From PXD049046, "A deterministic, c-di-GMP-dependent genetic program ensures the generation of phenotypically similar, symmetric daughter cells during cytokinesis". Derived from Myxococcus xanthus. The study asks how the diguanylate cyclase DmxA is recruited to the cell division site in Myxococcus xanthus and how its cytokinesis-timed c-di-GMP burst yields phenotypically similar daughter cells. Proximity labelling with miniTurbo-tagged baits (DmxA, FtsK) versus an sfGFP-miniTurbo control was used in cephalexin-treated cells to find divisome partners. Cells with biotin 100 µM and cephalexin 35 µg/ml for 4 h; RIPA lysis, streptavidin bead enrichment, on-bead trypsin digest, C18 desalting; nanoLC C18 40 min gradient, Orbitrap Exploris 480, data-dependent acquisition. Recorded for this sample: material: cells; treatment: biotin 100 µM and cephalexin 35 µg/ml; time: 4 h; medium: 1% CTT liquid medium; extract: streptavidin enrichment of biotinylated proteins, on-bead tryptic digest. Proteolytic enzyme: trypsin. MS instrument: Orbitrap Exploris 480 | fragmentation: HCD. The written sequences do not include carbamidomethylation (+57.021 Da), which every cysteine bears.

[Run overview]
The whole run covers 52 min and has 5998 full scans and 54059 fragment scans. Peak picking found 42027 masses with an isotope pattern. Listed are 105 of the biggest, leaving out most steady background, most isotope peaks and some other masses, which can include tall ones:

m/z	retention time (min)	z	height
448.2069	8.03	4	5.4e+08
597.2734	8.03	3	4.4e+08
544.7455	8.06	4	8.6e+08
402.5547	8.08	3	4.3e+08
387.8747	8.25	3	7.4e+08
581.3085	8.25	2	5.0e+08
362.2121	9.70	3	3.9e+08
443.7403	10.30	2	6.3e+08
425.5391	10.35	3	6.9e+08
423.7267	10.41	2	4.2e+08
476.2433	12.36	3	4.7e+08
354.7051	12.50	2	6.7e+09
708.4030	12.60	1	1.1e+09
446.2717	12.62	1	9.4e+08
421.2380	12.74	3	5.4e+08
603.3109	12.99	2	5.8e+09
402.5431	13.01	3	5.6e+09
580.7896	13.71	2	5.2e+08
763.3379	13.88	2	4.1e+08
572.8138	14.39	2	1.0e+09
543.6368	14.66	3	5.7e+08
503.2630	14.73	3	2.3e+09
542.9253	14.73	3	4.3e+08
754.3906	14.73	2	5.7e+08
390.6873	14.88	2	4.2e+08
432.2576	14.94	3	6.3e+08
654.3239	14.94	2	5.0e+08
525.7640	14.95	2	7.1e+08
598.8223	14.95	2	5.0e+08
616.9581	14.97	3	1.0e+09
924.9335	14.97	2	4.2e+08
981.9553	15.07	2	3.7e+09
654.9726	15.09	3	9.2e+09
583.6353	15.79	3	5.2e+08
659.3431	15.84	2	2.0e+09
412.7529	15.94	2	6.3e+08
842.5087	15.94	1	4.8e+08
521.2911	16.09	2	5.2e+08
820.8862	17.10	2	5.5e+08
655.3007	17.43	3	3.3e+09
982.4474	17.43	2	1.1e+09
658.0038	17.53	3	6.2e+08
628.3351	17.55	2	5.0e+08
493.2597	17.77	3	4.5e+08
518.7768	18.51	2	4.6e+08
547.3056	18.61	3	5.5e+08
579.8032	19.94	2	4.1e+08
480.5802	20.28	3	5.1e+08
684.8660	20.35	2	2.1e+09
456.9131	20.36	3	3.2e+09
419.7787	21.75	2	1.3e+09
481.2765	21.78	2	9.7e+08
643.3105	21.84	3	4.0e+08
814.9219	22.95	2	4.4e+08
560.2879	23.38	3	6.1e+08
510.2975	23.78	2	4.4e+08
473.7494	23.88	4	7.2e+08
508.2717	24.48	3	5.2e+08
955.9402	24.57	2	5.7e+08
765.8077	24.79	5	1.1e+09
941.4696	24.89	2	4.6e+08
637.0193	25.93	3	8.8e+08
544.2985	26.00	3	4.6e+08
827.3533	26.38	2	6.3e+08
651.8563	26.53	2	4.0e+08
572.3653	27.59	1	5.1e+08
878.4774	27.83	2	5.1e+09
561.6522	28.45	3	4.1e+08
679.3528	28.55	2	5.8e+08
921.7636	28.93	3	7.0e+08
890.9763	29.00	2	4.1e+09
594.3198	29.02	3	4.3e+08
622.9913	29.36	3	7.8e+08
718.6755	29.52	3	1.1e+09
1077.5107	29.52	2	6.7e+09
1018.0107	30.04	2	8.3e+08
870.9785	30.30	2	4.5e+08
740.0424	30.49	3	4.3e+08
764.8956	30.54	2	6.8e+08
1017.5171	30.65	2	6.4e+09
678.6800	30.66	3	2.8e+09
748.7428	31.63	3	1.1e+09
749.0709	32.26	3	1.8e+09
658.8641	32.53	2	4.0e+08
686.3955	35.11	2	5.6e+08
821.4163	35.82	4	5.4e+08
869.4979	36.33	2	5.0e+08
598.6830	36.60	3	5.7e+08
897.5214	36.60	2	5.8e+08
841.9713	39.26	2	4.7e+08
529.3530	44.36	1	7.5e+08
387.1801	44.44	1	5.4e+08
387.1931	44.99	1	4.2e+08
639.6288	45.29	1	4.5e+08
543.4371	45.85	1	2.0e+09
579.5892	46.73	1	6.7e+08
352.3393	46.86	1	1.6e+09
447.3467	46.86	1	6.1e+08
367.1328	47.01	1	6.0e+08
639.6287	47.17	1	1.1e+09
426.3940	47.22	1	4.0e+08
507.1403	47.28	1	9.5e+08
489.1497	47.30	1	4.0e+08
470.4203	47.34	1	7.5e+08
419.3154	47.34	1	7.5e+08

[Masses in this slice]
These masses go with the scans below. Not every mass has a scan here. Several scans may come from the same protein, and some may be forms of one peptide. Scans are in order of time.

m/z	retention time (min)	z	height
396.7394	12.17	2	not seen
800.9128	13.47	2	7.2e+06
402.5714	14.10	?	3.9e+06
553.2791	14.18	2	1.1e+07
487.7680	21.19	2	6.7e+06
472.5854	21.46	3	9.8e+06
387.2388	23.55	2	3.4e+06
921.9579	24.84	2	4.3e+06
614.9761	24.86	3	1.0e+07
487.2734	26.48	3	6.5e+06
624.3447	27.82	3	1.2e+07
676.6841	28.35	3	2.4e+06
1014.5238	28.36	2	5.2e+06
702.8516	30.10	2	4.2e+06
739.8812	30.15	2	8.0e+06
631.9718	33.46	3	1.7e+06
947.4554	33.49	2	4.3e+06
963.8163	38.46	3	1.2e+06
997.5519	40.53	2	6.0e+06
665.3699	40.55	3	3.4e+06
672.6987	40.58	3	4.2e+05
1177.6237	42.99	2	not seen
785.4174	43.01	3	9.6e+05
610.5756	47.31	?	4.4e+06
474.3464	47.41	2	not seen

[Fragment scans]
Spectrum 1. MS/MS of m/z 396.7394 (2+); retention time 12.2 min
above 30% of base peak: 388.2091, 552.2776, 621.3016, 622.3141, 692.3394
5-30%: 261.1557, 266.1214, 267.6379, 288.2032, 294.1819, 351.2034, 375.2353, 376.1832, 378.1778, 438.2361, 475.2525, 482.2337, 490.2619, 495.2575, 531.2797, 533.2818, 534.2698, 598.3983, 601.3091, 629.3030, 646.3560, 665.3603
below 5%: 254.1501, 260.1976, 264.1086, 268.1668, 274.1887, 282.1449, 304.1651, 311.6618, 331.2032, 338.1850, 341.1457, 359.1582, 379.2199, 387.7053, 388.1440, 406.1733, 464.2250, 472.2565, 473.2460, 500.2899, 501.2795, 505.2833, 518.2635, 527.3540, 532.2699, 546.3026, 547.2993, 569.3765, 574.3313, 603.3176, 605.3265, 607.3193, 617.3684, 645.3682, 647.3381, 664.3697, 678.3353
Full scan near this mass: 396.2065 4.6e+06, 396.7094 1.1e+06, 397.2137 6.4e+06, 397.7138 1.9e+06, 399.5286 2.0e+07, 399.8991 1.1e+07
Explained peaks: y2 at 260.20; y5 at 527.35; y6 at 598.40; b3 at 266.12; b6 at 533.28; b7 at 646.36; a6 at 505.28
Proposed peptides:
1. GHAPGILK [90%]
From: Tryptophan--tRNA ligase (agmD, Q84FE2)

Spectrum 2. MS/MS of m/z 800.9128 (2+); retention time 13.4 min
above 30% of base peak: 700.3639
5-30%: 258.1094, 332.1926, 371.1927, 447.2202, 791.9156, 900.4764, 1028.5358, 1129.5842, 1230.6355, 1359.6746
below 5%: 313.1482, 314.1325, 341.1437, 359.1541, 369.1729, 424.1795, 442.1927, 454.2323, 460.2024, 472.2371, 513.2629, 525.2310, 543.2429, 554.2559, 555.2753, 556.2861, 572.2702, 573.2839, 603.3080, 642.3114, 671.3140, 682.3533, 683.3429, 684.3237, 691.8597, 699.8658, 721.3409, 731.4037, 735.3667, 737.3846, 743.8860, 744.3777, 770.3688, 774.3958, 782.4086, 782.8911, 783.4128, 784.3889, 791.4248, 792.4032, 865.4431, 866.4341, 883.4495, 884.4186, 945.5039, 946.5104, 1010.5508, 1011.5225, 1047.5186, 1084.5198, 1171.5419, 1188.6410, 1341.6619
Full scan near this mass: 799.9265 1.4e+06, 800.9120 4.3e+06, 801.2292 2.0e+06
Explained peaks: y3 at 332.19; y4 at 447.22; y6 at 603.31; y7 at 700.36; y9 at 900.48; y10 at 1028.54; y11 at 1129.58; y12 at 1230.64; y13 at 1359.67; y14(2+) at 744.38; b3 at 371.19; b4 at 472.24; b5 at 573.28; y7-H2O at 682.35; y8-NH3 at 782.41; y10-NH3 at 1011.52; y11-H2O(2+) at 556.29; y13-H2O at 1341.66; y14-H2O(2+) at 735.37; b4-H2O at 454.23; b5-H2O at 555.28; b6-H2O at 683.34; b6-NH3 at 684.32; b7-H2O at 784.39; b8-H2O at 883.45; precursor-H2O(2+) at 791.92; precursor-NH3(2+) at 792.40; int. QE at 258.11; int. QET-H2O at 341.14; int. QET at 359.15; int. QETT at 460.20; int. PGVDGQ at 554.26
Proposed peptides:
1. IQETTQTVPGVDGQK [99%]
From: Tryptophan--tRNA ligase (agmD, Q84FE2)

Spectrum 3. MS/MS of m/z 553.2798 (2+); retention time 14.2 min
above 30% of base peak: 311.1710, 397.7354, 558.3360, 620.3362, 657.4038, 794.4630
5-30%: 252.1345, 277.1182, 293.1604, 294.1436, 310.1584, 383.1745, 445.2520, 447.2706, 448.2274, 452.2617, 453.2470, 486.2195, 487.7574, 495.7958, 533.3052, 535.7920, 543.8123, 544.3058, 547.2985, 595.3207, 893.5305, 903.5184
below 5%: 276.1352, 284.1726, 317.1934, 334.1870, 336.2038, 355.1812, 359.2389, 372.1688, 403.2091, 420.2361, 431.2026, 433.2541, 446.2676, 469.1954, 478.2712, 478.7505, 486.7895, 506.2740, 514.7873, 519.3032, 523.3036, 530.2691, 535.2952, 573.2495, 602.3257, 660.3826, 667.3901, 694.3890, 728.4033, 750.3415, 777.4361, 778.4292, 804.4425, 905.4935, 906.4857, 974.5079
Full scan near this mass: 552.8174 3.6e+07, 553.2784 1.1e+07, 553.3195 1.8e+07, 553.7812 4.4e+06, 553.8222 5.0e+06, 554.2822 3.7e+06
Explained peaks: y3 at 359.24; y4 at 446.27; y5 at 533.31; y6 at 620.34; y7 at 974.51; y7(2+) at 487.76; b2 at 486.22; b3 at 573.25; y6-H2O at 602.33; y7-H2O(2+) at 478.75; b2-NH3 at 469.20
Proposed peptides:
1. MK[+226.0776]SSSIAR [40%]
From: Response regulator (MXAN_4260, Q1D4I8), if the peptide is right

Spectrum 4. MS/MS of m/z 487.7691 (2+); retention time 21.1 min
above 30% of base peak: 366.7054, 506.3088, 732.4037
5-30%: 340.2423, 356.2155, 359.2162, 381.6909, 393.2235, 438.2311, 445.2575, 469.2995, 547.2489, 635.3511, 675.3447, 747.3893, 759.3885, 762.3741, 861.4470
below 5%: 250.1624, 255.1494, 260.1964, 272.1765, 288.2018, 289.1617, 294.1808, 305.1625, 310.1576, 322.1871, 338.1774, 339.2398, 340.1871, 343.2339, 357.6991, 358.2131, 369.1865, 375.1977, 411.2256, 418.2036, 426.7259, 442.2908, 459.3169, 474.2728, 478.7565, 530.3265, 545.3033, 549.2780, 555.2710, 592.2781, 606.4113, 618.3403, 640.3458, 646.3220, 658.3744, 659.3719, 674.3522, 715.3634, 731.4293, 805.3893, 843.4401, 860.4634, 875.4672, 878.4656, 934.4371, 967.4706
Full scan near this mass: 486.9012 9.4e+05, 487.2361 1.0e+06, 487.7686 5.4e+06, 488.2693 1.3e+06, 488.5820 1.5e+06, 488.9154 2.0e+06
Explained peaks: y2 at 322.19; y3 at 393.22; y4 at 506.31; y5 at 635.35; y6 at 732.40; y6(2+) at 366.71; y7 at 861.45; b3 at 340.19; y2-NH3 at 305.16; y6-H2O(2+) at 357.70; y7-H2O at 843.44; int. PEIA at 411.23
Proposed peptides:
1. IEPEIAFR [99%]
From: 4-oxalocrotonate decarboxylase-like protein (Q9KJP3)

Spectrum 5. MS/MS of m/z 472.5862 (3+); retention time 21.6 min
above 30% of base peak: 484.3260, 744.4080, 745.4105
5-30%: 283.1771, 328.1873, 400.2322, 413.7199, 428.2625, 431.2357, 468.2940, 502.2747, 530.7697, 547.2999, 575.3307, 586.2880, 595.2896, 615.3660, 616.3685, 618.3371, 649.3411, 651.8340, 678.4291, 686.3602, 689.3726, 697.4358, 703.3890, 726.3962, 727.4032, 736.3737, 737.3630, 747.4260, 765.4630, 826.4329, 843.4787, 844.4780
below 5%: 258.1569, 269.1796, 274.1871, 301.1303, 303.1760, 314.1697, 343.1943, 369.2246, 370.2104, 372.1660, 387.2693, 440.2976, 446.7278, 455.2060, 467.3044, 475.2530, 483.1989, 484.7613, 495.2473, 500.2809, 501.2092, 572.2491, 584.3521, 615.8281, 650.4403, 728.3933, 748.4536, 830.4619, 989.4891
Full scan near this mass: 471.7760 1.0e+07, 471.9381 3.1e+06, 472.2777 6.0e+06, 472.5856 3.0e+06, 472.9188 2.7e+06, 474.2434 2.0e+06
Explained peaks: y4 at 400.23; y5 at 547.30; y6 at 618.34; y7 at 689.37; y8 at 826.43; y8(2+) at 413.72; y9 at 989.49; y9(2+) at 495.25; y10(2+) at 530.77; y11(2+) at 595.29; y12(2+) at 651.83; y11-H2O(2+) at 586.29
Proposed peptides:
1. LLEAYHAAFGPAR [99%]
From: Tryptophan--tRNA ligase (agmD, Q84FE2)
Likely co-fragmented peptide: TRPLPLSFAQQR [z=3] - b2 at 258.16; y2 at 303.18; y3 at 431.24; b4 at 468.29; y4 at 502.27; y5 at 649.34; b6 at 678.43; y6 at 736.37; b7 at 765.46

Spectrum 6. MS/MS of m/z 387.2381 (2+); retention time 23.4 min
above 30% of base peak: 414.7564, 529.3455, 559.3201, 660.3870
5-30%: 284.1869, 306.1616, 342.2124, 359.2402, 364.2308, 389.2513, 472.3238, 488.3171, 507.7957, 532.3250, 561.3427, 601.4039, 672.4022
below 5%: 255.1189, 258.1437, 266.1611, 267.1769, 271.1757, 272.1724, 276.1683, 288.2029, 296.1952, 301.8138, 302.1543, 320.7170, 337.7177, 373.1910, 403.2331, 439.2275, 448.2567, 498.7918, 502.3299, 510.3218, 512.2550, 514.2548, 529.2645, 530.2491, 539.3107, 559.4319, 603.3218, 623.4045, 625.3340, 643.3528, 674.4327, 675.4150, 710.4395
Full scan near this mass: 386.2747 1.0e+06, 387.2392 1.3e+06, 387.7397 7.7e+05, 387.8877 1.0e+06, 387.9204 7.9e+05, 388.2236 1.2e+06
Explained peaks: y2 at 288.20; y3 at 359.24; y4 at 472.32; y5 at 529.35; y6 at 660.39; b3 at 302.15; y2-NH3 at 271.18; y3-NH3 at 342.21; int. MGLA at 373.19
Proposed peptides:
1. LMGLALR [99%]
From: Response regulator (MXAN_4260, Q1D4I8)

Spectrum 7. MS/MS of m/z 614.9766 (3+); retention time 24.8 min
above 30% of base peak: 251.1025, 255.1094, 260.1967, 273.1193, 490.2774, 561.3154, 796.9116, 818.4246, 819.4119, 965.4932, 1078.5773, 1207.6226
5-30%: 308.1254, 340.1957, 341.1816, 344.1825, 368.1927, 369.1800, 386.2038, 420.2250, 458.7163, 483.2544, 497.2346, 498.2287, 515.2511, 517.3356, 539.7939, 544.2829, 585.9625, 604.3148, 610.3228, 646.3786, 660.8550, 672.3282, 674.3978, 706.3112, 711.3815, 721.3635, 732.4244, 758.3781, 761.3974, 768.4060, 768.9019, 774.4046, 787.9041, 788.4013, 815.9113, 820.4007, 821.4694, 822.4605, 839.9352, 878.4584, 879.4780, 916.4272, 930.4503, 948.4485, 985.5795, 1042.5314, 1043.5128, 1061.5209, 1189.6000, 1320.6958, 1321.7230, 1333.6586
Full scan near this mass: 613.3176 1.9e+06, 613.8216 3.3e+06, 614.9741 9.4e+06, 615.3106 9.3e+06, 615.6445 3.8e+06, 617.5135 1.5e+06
Explained peaks: y2 at 260.20; y4 at 517.34; y5 at 646.38; y6 at 761.40; y7 at 818.42; y8 at 965.49; y8(2+) at 483.25; y9 at 1078.58; y9(2+) at 539.79; y10 at 1207.62; y10(2+) at 604.31; y11 at 1320.70; y11(2+) at 660.86; y12(2+) at 711.38; y13(2+) at 768.41; y14(2+) at 796.91; y15(3+) at 585.96; b2 at 251.10; b3 at 308.13; y10-H2O at 1189.60; y14-H2O(2+) at 787.90; y14-NH3(2+) at 788.40; int. GNT-H2O at 255.11; int. GNT at 273.12; int. TIE at 344.18; int. GNTI at 386.20; y13(2+) iso1 at 768.90
Proposed peptides:
1. SYGNTIELFGDEKEIK [99%]
From: Tryptophan--tRNA ligase (agmD, Q84FE2)

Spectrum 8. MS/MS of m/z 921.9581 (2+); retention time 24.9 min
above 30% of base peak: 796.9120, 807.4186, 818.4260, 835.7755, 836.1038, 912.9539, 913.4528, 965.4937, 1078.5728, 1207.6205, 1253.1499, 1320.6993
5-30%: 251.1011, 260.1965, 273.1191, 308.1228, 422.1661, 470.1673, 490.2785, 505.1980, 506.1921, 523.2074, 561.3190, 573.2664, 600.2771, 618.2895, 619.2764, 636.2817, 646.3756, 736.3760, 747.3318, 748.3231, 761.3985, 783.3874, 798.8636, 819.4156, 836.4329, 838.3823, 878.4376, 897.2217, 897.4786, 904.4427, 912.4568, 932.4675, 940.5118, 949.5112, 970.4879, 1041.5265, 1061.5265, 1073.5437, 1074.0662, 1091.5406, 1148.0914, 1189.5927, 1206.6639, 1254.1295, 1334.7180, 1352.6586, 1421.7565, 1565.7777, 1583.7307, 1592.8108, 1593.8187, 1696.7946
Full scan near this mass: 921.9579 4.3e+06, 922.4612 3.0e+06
Same neutral mass as scan 7, at another charge and at about the same time. Shared peaks include that scan's y5, y6, y7, y8, y9, y10, y11 and y14(2+).
Explained peaks: y2 at 260.20; y5 at 646.38; y6 at 761.40; y7 at 818.43; y8 at 965.49; y9 at 1078.57; y10 at 1207.62; y11 at 1320.70; y12 at 1421.76; y14 at 1592.81; y14(2+) at 796.91; b2 at 251.10; b3 at 308.12; b4 at 422.17; b5 at 523.21; b8 at 878.44; b14 at 1583.73; b15 at 1696.79; y10-H2O at 1189.59; b5-H2O at 505.20; b5-NH3 at 506.19; b6-H2O at 618.29; b6-NH3 at 619.28; b7-H2O at 747.33; b7-NH3 at 748.32; precursor-H2O(2+) at 912.95; precursor-NH3(2+) at 913.45; int. GNT at 273.12; y14 iso1 at 1593.82
Proposed peptides:
1. SYGNTIELFGDEKEIK [99%]
From: Tryptophan--tRNA ligase (agmD, Q84FE2)

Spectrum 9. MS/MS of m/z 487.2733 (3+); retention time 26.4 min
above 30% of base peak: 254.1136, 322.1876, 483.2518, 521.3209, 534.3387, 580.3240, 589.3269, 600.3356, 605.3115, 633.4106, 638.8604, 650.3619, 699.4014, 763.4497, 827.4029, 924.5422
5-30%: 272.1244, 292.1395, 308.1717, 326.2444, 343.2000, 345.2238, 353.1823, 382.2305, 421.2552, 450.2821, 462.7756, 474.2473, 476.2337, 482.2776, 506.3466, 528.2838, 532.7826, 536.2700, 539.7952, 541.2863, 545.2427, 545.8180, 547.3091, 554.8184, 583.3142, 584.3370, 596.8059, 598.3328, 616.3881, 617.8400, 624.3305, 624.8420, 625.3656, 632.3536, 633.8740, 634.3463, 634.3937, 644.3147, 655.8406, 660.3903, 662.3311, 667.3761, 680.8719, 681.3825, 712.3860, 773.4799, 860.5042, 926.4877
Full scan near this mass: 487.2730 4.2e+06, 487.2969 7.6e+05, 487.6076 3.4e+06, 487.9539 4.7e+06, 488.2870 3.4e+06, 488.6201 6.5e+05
Explained peaks: y5 at 536.27; y8 at 827.40; y12(2+) at 624.33; y13(2+) at 680.87; b3 at 326.24; b5 at 534.34; b6 at 633.41; b9 at 924.54; b9(2+) at 462.78; b11(2+) at 554.82; b12(2+) at 598.33; b11-H2O(2+) at 545.82; b12-H2O(2+) at 589.33; b13-H2O(2+) at 638.86; a5 at 506.35; int. PSS-H2O at 254.11; int. PSS at 272.12; int. PGH at 292.14; int. AHV at 308.17; int. LAH at 322.19; int. LAHV at 421.26
Proposed peptides:
1. VLLAHVPGHPSSVF [99%]
From: Response regulator (MXAN_4260, Q1D4I8)

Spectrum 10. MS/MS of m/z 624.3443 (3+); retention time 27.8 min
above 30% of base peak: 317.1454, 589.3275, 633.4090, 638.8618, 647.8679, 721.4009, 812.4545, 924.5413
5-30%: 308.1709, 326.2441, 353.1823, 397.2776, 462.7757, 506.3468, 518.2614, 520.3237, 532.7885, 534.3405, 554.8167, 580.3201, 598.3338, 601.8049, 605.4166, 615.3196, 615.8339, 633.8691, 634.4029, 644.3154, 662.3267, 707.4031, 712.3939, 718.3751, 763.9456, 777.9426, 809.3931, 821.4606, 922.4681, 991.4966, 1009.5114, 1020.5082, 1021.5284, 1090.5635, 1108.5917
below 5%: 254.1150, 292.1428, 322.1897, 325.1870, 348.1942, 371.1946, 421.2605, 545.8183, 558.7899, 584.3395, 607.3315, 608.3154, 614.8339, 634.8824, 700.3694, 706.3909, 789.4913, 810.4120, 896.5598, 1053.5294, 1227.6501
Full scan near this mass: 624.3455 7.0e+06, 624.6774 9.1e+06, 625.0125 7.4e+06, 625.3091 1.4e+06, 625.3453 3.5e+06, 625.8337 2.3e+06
Against scan 9, the neutral mass is about 411.21 Da heavier. The peaks in common include scan 9's b3, b5, b6, b9, b9(2+), b11(2+) and b12(2+).
Explained peaks: y4 at 317.15; b3 at 326.24; b4 at 397.28; b5 at 534.34; b6 at 633.41; b9 at 924.54; b9(2+) at 462.78; b11(2+) at 554.82; b12(2+) at 598.33; b13(2+) at 647.87; b14(2+) at 721.40; b15(2+) at 777.94; b16(2+) at 821.46; b12-H2O(2+) at 589.33; b13-H2O(2+) at 638.86; b14-H2O(2+) at 712.39; b16-H2O(2+) at 812.45; a5 at 506.35; a6 at 605.42; int. PGH at 292.14; int. AHV at 308.17; int. LAH at 322.19; int. FIS at 348.19; int. PSSV at 371.19; int. PSSVF at 518.26
Proposed peptides:
1. VLLAHVPGHPSSVFISPGG [99%]
From: Response regulator (MXAN_4260, Q1D4I8)

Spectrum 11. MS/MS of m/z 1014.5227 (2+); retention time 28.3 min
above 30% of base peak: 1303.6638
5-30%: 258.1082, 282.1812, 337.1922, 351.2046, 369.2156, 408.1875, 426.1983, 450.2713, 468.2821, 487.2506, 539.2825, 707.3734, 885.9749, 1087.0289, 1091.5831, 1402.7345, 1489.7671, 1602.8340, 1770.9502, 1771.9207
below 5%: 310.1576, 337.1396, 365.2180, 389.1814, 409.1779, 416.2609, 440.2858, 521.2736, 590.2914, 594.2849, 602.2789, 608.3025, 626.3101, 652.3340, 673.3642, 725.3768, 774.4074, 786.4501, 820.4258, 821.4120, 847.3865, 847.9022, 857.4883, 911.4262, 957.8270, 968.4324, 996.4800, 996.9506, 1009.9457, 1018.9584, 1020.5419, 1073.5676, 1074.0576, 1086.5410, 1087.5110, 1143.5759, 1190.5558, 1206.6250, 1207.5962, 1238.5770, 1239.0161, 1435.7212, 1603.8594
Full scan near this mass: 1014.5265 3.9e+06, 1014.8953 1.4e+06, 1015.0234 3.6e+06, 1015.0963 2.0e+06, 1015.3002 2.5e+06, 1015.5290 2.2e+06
Explained peaks: y4 at 416.26; y6 at 673.36; y7 at 786.45; y8 at 857.49; y9 at 1020.54; y10 at 1091.58; y11 at 1206.63; y12 at 1303.66; y12(2+) at 652.33; y13 at 1402.73; y14 at 1489.77; y15 at 1602.83; y17 at 1770.95; y17(2+) at 885.97; b2 at 258.11; b4 at 426.20; b5 at 539.28; b6 at 626.31; b7 at 725.38; y10-H2O at 1073.57; b4-H2O at 408.19; b4-NH3 at 409.18; b5-H2O at 521.27; b6-H2O at 608.30; b7-H2O at 707.37; int. PAL at 282.18; int. PALS at 369.22; int. PALSV at 468.28
Proposed peptides:
1. EQPALSVPDAYAIQEAGIR [99%]
From: 4-oxalocrotonate decarboxylase-like protein (Q9KJP3)

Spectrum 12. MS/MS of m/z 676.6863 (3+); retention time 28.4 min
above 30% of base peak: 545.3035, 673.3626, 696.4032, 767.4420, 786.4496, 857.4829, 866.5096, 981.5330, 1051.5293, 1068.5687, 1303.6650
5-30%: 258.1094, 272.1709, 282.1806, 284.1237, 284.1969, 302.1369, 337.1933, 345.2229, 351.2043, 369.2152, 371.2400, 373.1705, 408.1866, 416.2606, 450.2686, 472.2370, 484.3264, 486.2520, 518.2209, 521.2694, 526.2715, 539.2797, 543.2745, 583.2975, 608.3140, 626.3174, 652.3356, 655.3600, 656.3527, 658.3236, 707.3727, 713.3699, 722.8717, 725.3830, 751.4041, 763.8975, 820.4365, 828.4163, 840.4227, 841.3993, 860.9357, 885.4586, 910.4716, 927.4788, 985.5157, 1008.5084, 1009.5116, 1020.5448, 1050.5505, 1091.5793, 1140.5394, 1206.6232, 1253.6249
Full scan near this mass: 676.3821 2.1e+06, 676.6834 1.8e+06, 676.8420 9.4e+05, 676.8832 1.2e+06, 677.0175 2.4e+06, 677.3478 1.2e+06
The same neutral mass as scan 11, in a different charge state and at about the same time. The peaks in common include that scan's y6, y7, y8, y9, y10, y11, y12 and y12(2+).
Explained peaks: y3 at 345.22; y4 at 416.26; y5 at 545.30; y6 at 673.36; y7 at 786.45; y8 at 857.48; y9 at 1020.54; y10 at 1091.58; y11 at 1206.62; y12 at 1303.67; y12(2+) at 652.34; b2 at 258.11; b5 at 539.28; b6 at 626.32; b7 at 725.38; b10 at 1008.51; y6-H2O at 655.36; b4-H2O at 408.19; b5-H2O at 521.27; b6-H2O at 608.31; b7-H2O at 707.37; int. PAL at 282.18; int. PDA at 284.12; int. PALS at 369.22; int. PDAYA at 518.22; b10 iso1 at 1009.51
Proposed peptides:
1. EQPALSVPDAYAIQEAGIR [99%]
From: 4-oxalocrotonate decarboxylase-like protein (Q9KJP3)
Likely co-fragmented peptide: LGISDVAPDLVPR [z=2] - y2 at 272.17; b3 at 284.20; y3 at 371.24; y4 at 484.33; b5 at 486.25; y6 at 696.40; y7 at 767.44; y8 at 866.51; y9 at 981.53; y10 at 1068.57

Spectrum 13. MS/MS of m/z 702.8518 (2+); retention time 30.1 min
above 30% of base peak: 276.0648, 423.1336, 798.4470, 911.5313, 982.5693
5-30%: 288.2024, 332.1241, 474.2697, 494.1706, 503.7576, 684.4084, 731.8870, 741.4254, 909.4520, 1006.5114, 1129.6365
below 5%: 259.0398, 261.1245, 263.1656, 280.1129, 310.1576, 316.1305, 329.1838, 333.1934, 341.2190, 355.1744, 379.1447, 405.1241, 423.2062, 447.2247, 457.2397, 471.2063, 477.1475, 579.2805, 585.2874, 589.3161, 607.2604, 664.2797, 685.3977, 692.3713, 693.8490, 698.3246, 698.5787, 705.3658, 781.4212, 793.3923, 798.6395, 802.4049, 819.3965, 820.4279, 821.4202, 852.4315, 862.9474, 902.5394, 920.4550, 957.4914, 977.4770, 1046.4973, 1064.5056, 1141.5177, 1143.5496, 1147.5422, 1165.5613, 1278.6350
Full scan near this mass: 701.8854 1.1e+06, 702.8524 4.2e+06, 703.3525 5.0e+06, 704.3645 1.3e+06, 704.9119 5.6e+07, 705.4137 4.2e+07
Explained peaks: y2 at 288.20; y4 at 474.27; y6 at 684.41; y7 at 741.43; y8 at 798.45; y9 at 911.53; y10 at 982.57; y11 at 1129.64; b2 at 276.06; b3 at 423.13; b4 at 494.17; b5 at 607.26; b6 at 664.28; y4-NH3 at 457.24; y8-NH3 at 781.42; b3-H2O at 405.12; precursor-H2O(2+) at 693.85; int. CFA at 379.14
Proposed peptides:
1. DCFALGGPLGELR [99%]
From: Response regulator (MXAN_4260, Q1D4I8)

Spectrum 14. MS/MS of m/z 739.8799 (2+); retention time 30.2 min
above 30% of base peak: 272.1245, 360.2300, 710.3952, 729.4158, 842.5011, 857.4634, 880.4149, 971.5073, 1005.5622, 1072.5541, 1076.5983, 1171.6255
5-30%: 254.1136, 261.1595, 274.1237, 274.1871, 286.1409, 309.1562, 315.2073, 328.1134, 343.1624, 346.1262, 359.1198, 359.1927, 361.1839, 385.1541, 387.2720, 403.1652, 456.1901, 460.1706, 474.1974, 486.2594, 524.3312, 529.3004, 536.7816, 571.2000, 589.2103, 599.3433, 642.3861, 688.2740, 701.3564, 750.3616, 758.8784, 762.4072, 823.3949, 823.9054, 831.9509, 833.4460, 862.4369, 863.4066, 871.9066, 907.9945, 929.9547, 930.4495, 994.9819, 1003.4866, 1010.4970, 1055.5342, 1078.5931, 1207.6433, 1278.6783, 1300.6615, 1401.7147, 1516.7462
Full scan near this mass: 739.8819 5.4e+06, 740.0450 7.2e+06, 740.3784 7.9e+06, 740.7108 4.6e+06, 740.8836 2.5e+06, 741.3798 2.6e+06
Explained peaks: y3 at 359.19; y5 at 529.30; y6 at 642.39; y7 at 729.42; y8 at 842.50; y9 at 1005.56; y10 at 1076.60; y11 at 1207.64; y12 at 1278.68; b3 at 272.12; b4 at 403.17; b5 at 474.20; b3-H2O at 254.11; b4-H2O at 385.15; b5-H2O at 456.19; int. AAM at 274.12; int. GLD at 286.14
Proposed peptides:
1. EAAMAYLSLGLDPK [99%]
From: Tryptophan--tRNA ligase (agmD, Q84FE2)
Likely co-fragmented peptide: VLFVNEDTEVTNFGEHLVR [z=3] - y2 at 274.19; b3 at 360.23; y3 at 387.27; y4 at 524.33; y6 at 710.40; y7 at 857.46; y8 at 971.51; y9 at 1072.55; y10 at 1171.63; y11 at 1300.66; y12 at 1401.71; y13 at 1516.75

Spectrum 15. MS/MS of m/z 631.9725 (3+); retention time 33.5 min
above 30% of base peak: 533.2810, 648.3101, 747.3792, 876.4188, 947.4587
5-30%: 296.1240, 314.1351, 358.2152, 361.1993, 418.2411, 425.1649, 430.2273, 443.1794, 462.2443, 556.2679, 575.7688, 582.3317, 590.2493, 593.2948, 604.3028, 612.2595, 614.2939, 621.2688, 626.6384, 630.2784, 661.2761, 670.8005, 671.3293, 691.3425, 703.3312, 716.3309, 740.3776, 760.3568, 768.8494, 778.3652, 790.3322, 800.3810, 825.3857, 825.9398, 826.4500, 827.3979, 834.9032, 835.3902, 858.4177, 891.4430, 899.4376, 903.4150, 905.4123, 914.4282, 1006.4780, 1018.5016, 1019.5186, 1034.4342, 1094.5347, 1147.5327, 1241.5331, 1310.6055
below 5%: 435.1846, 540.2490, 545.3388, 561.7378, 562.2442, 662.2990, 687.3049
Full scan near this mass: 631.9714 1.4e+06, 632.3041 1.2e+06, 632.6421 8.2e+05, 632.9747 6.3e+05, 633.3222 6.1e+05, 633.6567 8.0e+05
Explained peaks: y2 at 361.20; y3 at 462.24; y4 at 533.28; y5 at 648.31; y6 at 747.38; y7 at 876.42; y9 at 1094.53; y11 at 1310.61; y13(2+) at 768.85; y14(2+) at 825.39; b3 at 358.22; b7 at 800.38; b8 at 947.46; b9 at 1018.50; b10 at 1147.53; y7-H2O at 858.42; int. PES-H2O at 296.12; int. PES at 314.14; int. SEFA at 435.18; int. PESE at 443.18; int. PESEF at 590.25
Proposed peptides:
1. LMLPESEFAEVDATWR [99%]
From: Tryptophan--tRNA ligase (agmD, Q84FE2)

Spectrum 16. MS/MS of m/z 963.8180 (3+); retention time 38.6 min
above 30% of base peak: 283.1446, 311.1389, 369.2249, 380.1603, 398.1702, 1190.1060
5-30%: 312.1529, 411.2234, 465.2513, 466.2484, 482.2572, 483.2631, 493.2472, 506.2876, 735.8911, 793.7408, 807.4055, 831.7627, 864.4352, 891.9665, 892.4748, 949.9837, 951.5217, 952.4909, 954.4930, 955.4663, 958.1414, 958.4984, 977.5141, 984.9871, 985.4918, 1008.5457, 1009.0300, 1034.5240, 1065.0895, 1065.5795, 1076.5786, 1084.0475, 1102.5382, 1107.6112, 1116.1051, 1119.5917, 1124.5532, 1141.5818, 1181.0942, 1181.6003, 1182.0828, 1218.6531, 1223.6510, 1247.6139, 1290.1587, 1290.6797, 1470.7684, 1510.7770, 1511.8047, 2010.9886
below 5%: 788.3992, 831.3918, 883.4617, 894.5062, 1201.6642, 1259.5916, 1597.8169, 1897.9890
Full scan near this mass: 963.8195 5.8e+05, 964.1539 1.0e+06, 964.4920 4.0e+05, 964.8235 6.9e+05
Explained peaks: y3 at 369.22; y4 at 506.29; y7 at 807.41; y8 at 864.44; y9 at 977.51; y10 at 1076.58; y11 at 1223.65; y14 at 1510.78; y15 at 1597.82; y17(2+) at 891.97; y19(2+) at 984.99; y20(2+) at 1034.52; y21(2+) at 1084.05; y22(2+) at 1141.58; y23(2+) at 1190.11; y25(2+) at 1290.16; b2 at 311.14; b3 at 398.17; y17-NH3(2+) at 883.46; y23-H2O(2+) at 1181.09; y23-NH3(2+) at 1181.60; b3-H2O at 380.16; b4-H2O at 493.25; a2 at 283.14; precursor-NH3(3+) at 958.14; int. PDV at 312.15; int. PDVV at 411.22; int. PDVVA at 482.26; y17(2+) iso1 at 892.47; y19(2+) iso1 at 985.49
Proposed peptides:
1. YFSLPDVVADNASSSLFVLGTAEHPPR [99%]
From: 4-oxalocrotonate decarboxylase-like protein (Q9KJP3)

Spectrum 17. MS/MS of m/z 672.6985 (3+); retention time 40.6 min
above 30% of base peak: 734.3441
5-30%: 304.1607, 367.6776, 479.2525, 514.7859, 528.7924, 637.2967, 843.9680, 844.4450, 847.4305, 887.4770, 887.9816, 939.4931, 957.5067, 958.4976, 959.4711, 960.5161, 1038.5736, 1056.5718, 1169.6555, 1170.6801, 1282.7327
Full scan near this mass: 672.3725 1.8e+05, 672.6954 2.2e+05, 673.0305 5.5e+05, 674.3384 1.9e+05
Explained peaks: nothing assigned
Proposed peptides: unidentified

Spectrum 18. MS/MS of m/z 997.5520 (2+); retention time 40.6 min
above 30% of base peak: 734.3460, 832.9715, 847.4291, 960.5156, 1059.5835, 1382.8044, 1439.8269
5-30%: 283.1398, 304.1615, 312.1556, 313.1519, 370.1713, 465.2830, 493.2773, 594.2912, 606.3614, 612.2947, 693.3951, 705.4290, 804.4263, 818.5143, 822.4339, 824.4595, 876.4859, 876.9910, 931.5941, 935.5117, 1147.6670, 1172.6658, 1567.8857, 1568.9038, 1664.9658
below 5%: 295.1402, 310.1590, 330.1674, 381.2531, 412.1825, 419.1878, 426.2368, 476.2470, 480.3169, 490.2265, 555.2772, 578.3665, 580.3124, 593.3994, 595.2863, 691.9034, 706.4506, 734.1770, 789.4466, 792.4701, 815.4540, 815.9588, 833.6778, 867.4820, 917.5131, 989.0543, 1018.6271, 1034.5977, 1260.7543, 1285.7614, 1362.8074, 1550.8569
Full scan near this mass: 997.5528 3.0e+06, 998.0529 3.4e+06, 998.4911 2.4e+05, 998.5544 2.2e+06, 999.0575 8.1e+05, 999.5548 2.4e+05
Explained peaks: y2 at 304.16; y3 at 419.19; y4 at 490.23; y6 at 734.35; y7 at 847.43; y8 at 960.52; y9 at 1059.58; y10 at 1172.67; y11 at 1285.76; y12 at 1382.80; y12(2+) at 691.90; y13 at 1439.83; y14 at 1567.89; y15(2+) at 832.97; y16(2+) at 876.49; b3 at 330.17; b5 at 555.28; b6 at 612.29; b8 at 822.43; b9 at 935.51; b10 at 1034.60; b11 at 1147.67; b12 at 1260.75; y14-NH3 at 1550.86; y15-NH3(2+) at 824.46; y16-H2O(2+) at 867.48; b3-H2O at 312.16; b6-H2O at 594.29; b8-H2O at 804.43; b9-H2O at 917.51; int. PQG at 283.14; int. SPQ-H2O at 295.14; int. SPQ at 313.15; int. SPQG at 370.17; int. LSPQ at 426.24; int. PQGPI at 493.28; int. PQGPII at 606.36; y16(2+) iso1 at 876.99
Proposed peptides:
1. ELSPQGPIIVLLPFADER [99%]
From: Response regulator (MXAN_4260, Q1D4I8)

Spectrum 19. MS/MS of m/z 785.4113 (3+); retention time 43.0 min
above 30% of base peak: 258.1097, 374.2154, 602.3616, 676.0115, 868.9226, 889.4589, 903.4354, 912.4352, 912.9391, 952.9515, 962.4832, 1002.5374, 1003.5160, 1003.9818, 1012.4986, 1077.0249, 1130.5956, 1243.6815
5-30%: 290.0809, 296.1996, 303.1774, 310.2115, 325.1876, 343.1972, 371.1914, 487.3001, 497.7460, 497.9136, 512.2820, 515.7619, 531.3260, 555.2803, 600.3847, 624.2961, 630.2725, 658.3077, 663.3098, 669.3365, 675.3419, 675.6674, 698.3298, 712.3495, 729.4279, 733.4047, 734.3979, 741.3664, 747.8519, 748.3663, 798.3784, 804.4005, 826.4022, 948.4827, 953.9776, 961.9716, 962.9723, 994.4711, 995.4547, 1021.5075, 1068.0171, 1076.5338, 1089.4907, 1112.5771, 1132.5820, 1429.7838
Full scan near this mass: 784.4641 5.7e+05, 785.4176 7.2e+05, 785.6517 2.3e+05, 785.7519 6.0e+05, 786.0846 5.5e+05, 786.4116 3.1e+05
Explained peaks: y2 at 303.18; y3 at 374.22; y4 at 487.30; y5 at 600.38; y6 at 729.43; y7 at 889.46; y8 at 1002.54; y9 at 1130.60; y10 at 1243.68; y12 at 1429.78; b3 at 258.11; b4 at 371.19; b7 at 630.27; b9 at 826.40; b11 at 1012.50; y9-H2O at 1112.58; b11-H2O at 994.47; a4 at 343.20; int. PVV at 296.20
Proposed peptides:
1. ADAISGDPVVSVIQLCELLAQR [90%]
From: 4-oxalocrotonate decarboxylase-like protein (Q9KJP3)

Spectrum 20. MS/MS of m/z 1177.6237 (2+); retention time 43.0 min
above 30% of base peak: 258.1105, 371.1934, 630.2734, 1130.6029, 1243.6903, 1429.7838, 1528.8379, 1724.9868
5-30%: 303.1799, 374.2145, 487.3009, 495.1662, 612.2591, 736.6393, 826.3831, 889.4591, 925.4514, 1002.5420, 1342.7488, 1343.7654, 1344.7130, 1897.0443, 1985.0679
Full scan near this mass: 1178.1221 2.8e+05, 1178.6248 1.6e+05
The same neutral mass as scan 19, at another charge and at about the same time. The peaks in common include that scan's y2, y3, y4, y7, y8, y9, y10 and y12.
Explained peaks: y2 at 303.18; y3 at 374.21; y4 at 487.30; y7 at 889.46; y8 at 1002.54; y9 at 1130.60; y10 at 1243.69; y11 at 1342.75; y12 at 1429.78; y13 at 1528.84; y15 at 1724.99; y17 at 1897.04; b3 at 258.11; b4 at 371.19; b7 at 630.27; b9 at 826.38; b10 at 925.45; b7-H2O at 612.26
Proposed peptides:
1. ADAISGDPVVSVIQLCELLAQR [99%]
From: 4-oxalocrotonate decarboxylase-like protein (Q9KJP3)

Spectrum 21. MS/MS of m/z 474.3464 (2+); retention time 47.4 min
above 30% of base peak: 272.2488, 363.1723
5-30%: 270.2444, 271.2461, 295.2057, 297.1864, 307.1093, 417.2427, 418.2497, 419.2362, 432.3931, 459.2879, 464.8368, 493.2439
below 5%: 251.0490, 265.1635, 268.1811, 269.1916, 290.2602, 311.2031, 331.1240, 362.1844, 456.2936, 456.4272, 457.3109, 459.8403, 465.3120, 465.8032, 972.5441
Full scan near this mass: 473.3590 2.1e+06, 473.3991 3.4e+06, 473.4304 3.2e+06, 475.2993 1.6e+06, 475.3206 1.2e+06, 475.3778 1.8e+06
Explained peaks: nothing assigned
Proposed peptides: no confident match

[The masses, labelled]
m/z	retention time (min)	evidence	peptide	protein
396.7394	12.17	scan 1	GHAPGILK	agmD
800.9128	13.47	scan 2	IQETTQTVPGVDGQK	agmD
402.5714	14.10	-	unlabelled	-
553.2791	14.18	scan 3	MK[+226.0776]SSSIAR (only a guess)	Response regulator (Q1D4I8), if the peptide is right
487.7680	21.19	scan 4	IEPEIAFR	4-oxalocrotonate decarboxylase-like protein (Q9KJP3)
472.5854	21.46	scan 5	LLEAYHAAFGPAR	agmD
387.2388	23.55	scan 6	LMGLALR	Response regulator (Q1D4I8)
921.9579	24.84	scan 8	SYGNTIELFGDEKEIK	agmD
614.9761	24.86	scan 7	SYGNTIELFGDEKEIK	agmD
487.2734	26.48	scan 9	VLLAHVPGHPSSVF	Response regulator (Q1D4I8)
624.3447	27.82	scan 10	VLLAHVPGHPSSVFISPGG	Response regulator (Q1D4I8)
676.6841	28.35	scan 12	EQPALSVPDAYAIQEAGIR	4-oxalocrotonate decarboxylase-like protein (Q9KJP3)
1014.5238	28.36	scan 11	EQPALSVPDAYAIQEAGIR	4-oxalocrotonate decarboxylase-like protein (Q9KJP3)
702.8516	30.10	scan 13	DCFALGGPLGELR	Response regulator (Q1D4I8)
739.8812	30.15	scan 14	EAAMAYLSLGLDPK	agmD
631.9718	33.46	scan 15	LMLPESEFAEVDATWR	agmD
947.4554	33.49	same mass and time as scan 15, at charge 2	LMLPESEFAEVDATWR	agmD
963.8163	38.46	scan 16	YFSLPDVVADNASSSLFVLGTAEHPPR	4-oxalocrotonate decarboxylase-like protein (Q9KJP3)
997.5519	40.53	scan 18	ELSPQGPIIVLLPFADER	Response regulator (Q1D4I8)
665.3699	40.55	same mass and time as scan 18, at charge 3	ELSPQGPIIVLLPFADER	Response regulator (Q1D4I8)
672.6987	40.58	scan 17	unlabelled	-
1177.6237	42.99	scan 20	ADAISGDPVVSVIQLCELLAQR	4-oxalocrotonate decarboxylase-like protein (Q9KJP3)
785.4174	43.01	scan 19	ADAISGDPVVSVIQLCELLAQR	4-oxalocrotonate decarboxylase-like protein (Q9KJP3)
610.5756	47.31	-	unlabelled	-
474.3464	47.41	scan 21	unlabelled	-

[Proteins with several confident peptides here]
- Scans 1, 2, 5, 7, 8, 14 and 15: 6 peptides of Tryptophan--tRNA ligase (agmD, Q84FE2). These scans cover residues 59-72, 179-186, 192-206, 210-225, 265-280 and 293-305 of its 347 residues.
- Scans 4, 11, 12, 16, 19 and 20: 4 peptides of 4-oxalocrotonate decarboxylase-like protein (Q9KJP3). These scans cover residues 30-48, 105-112, 149-175 and 198-219 of its 261 residues.
- Scans 6, 9, 10, 13 and 18: 5 peptides of Response regulator (MXAN_4260, Q1D4I8). These scans cover residues 65-89, 94-106 and 108-126 of its 137 residues. Scan 3 may belong here too.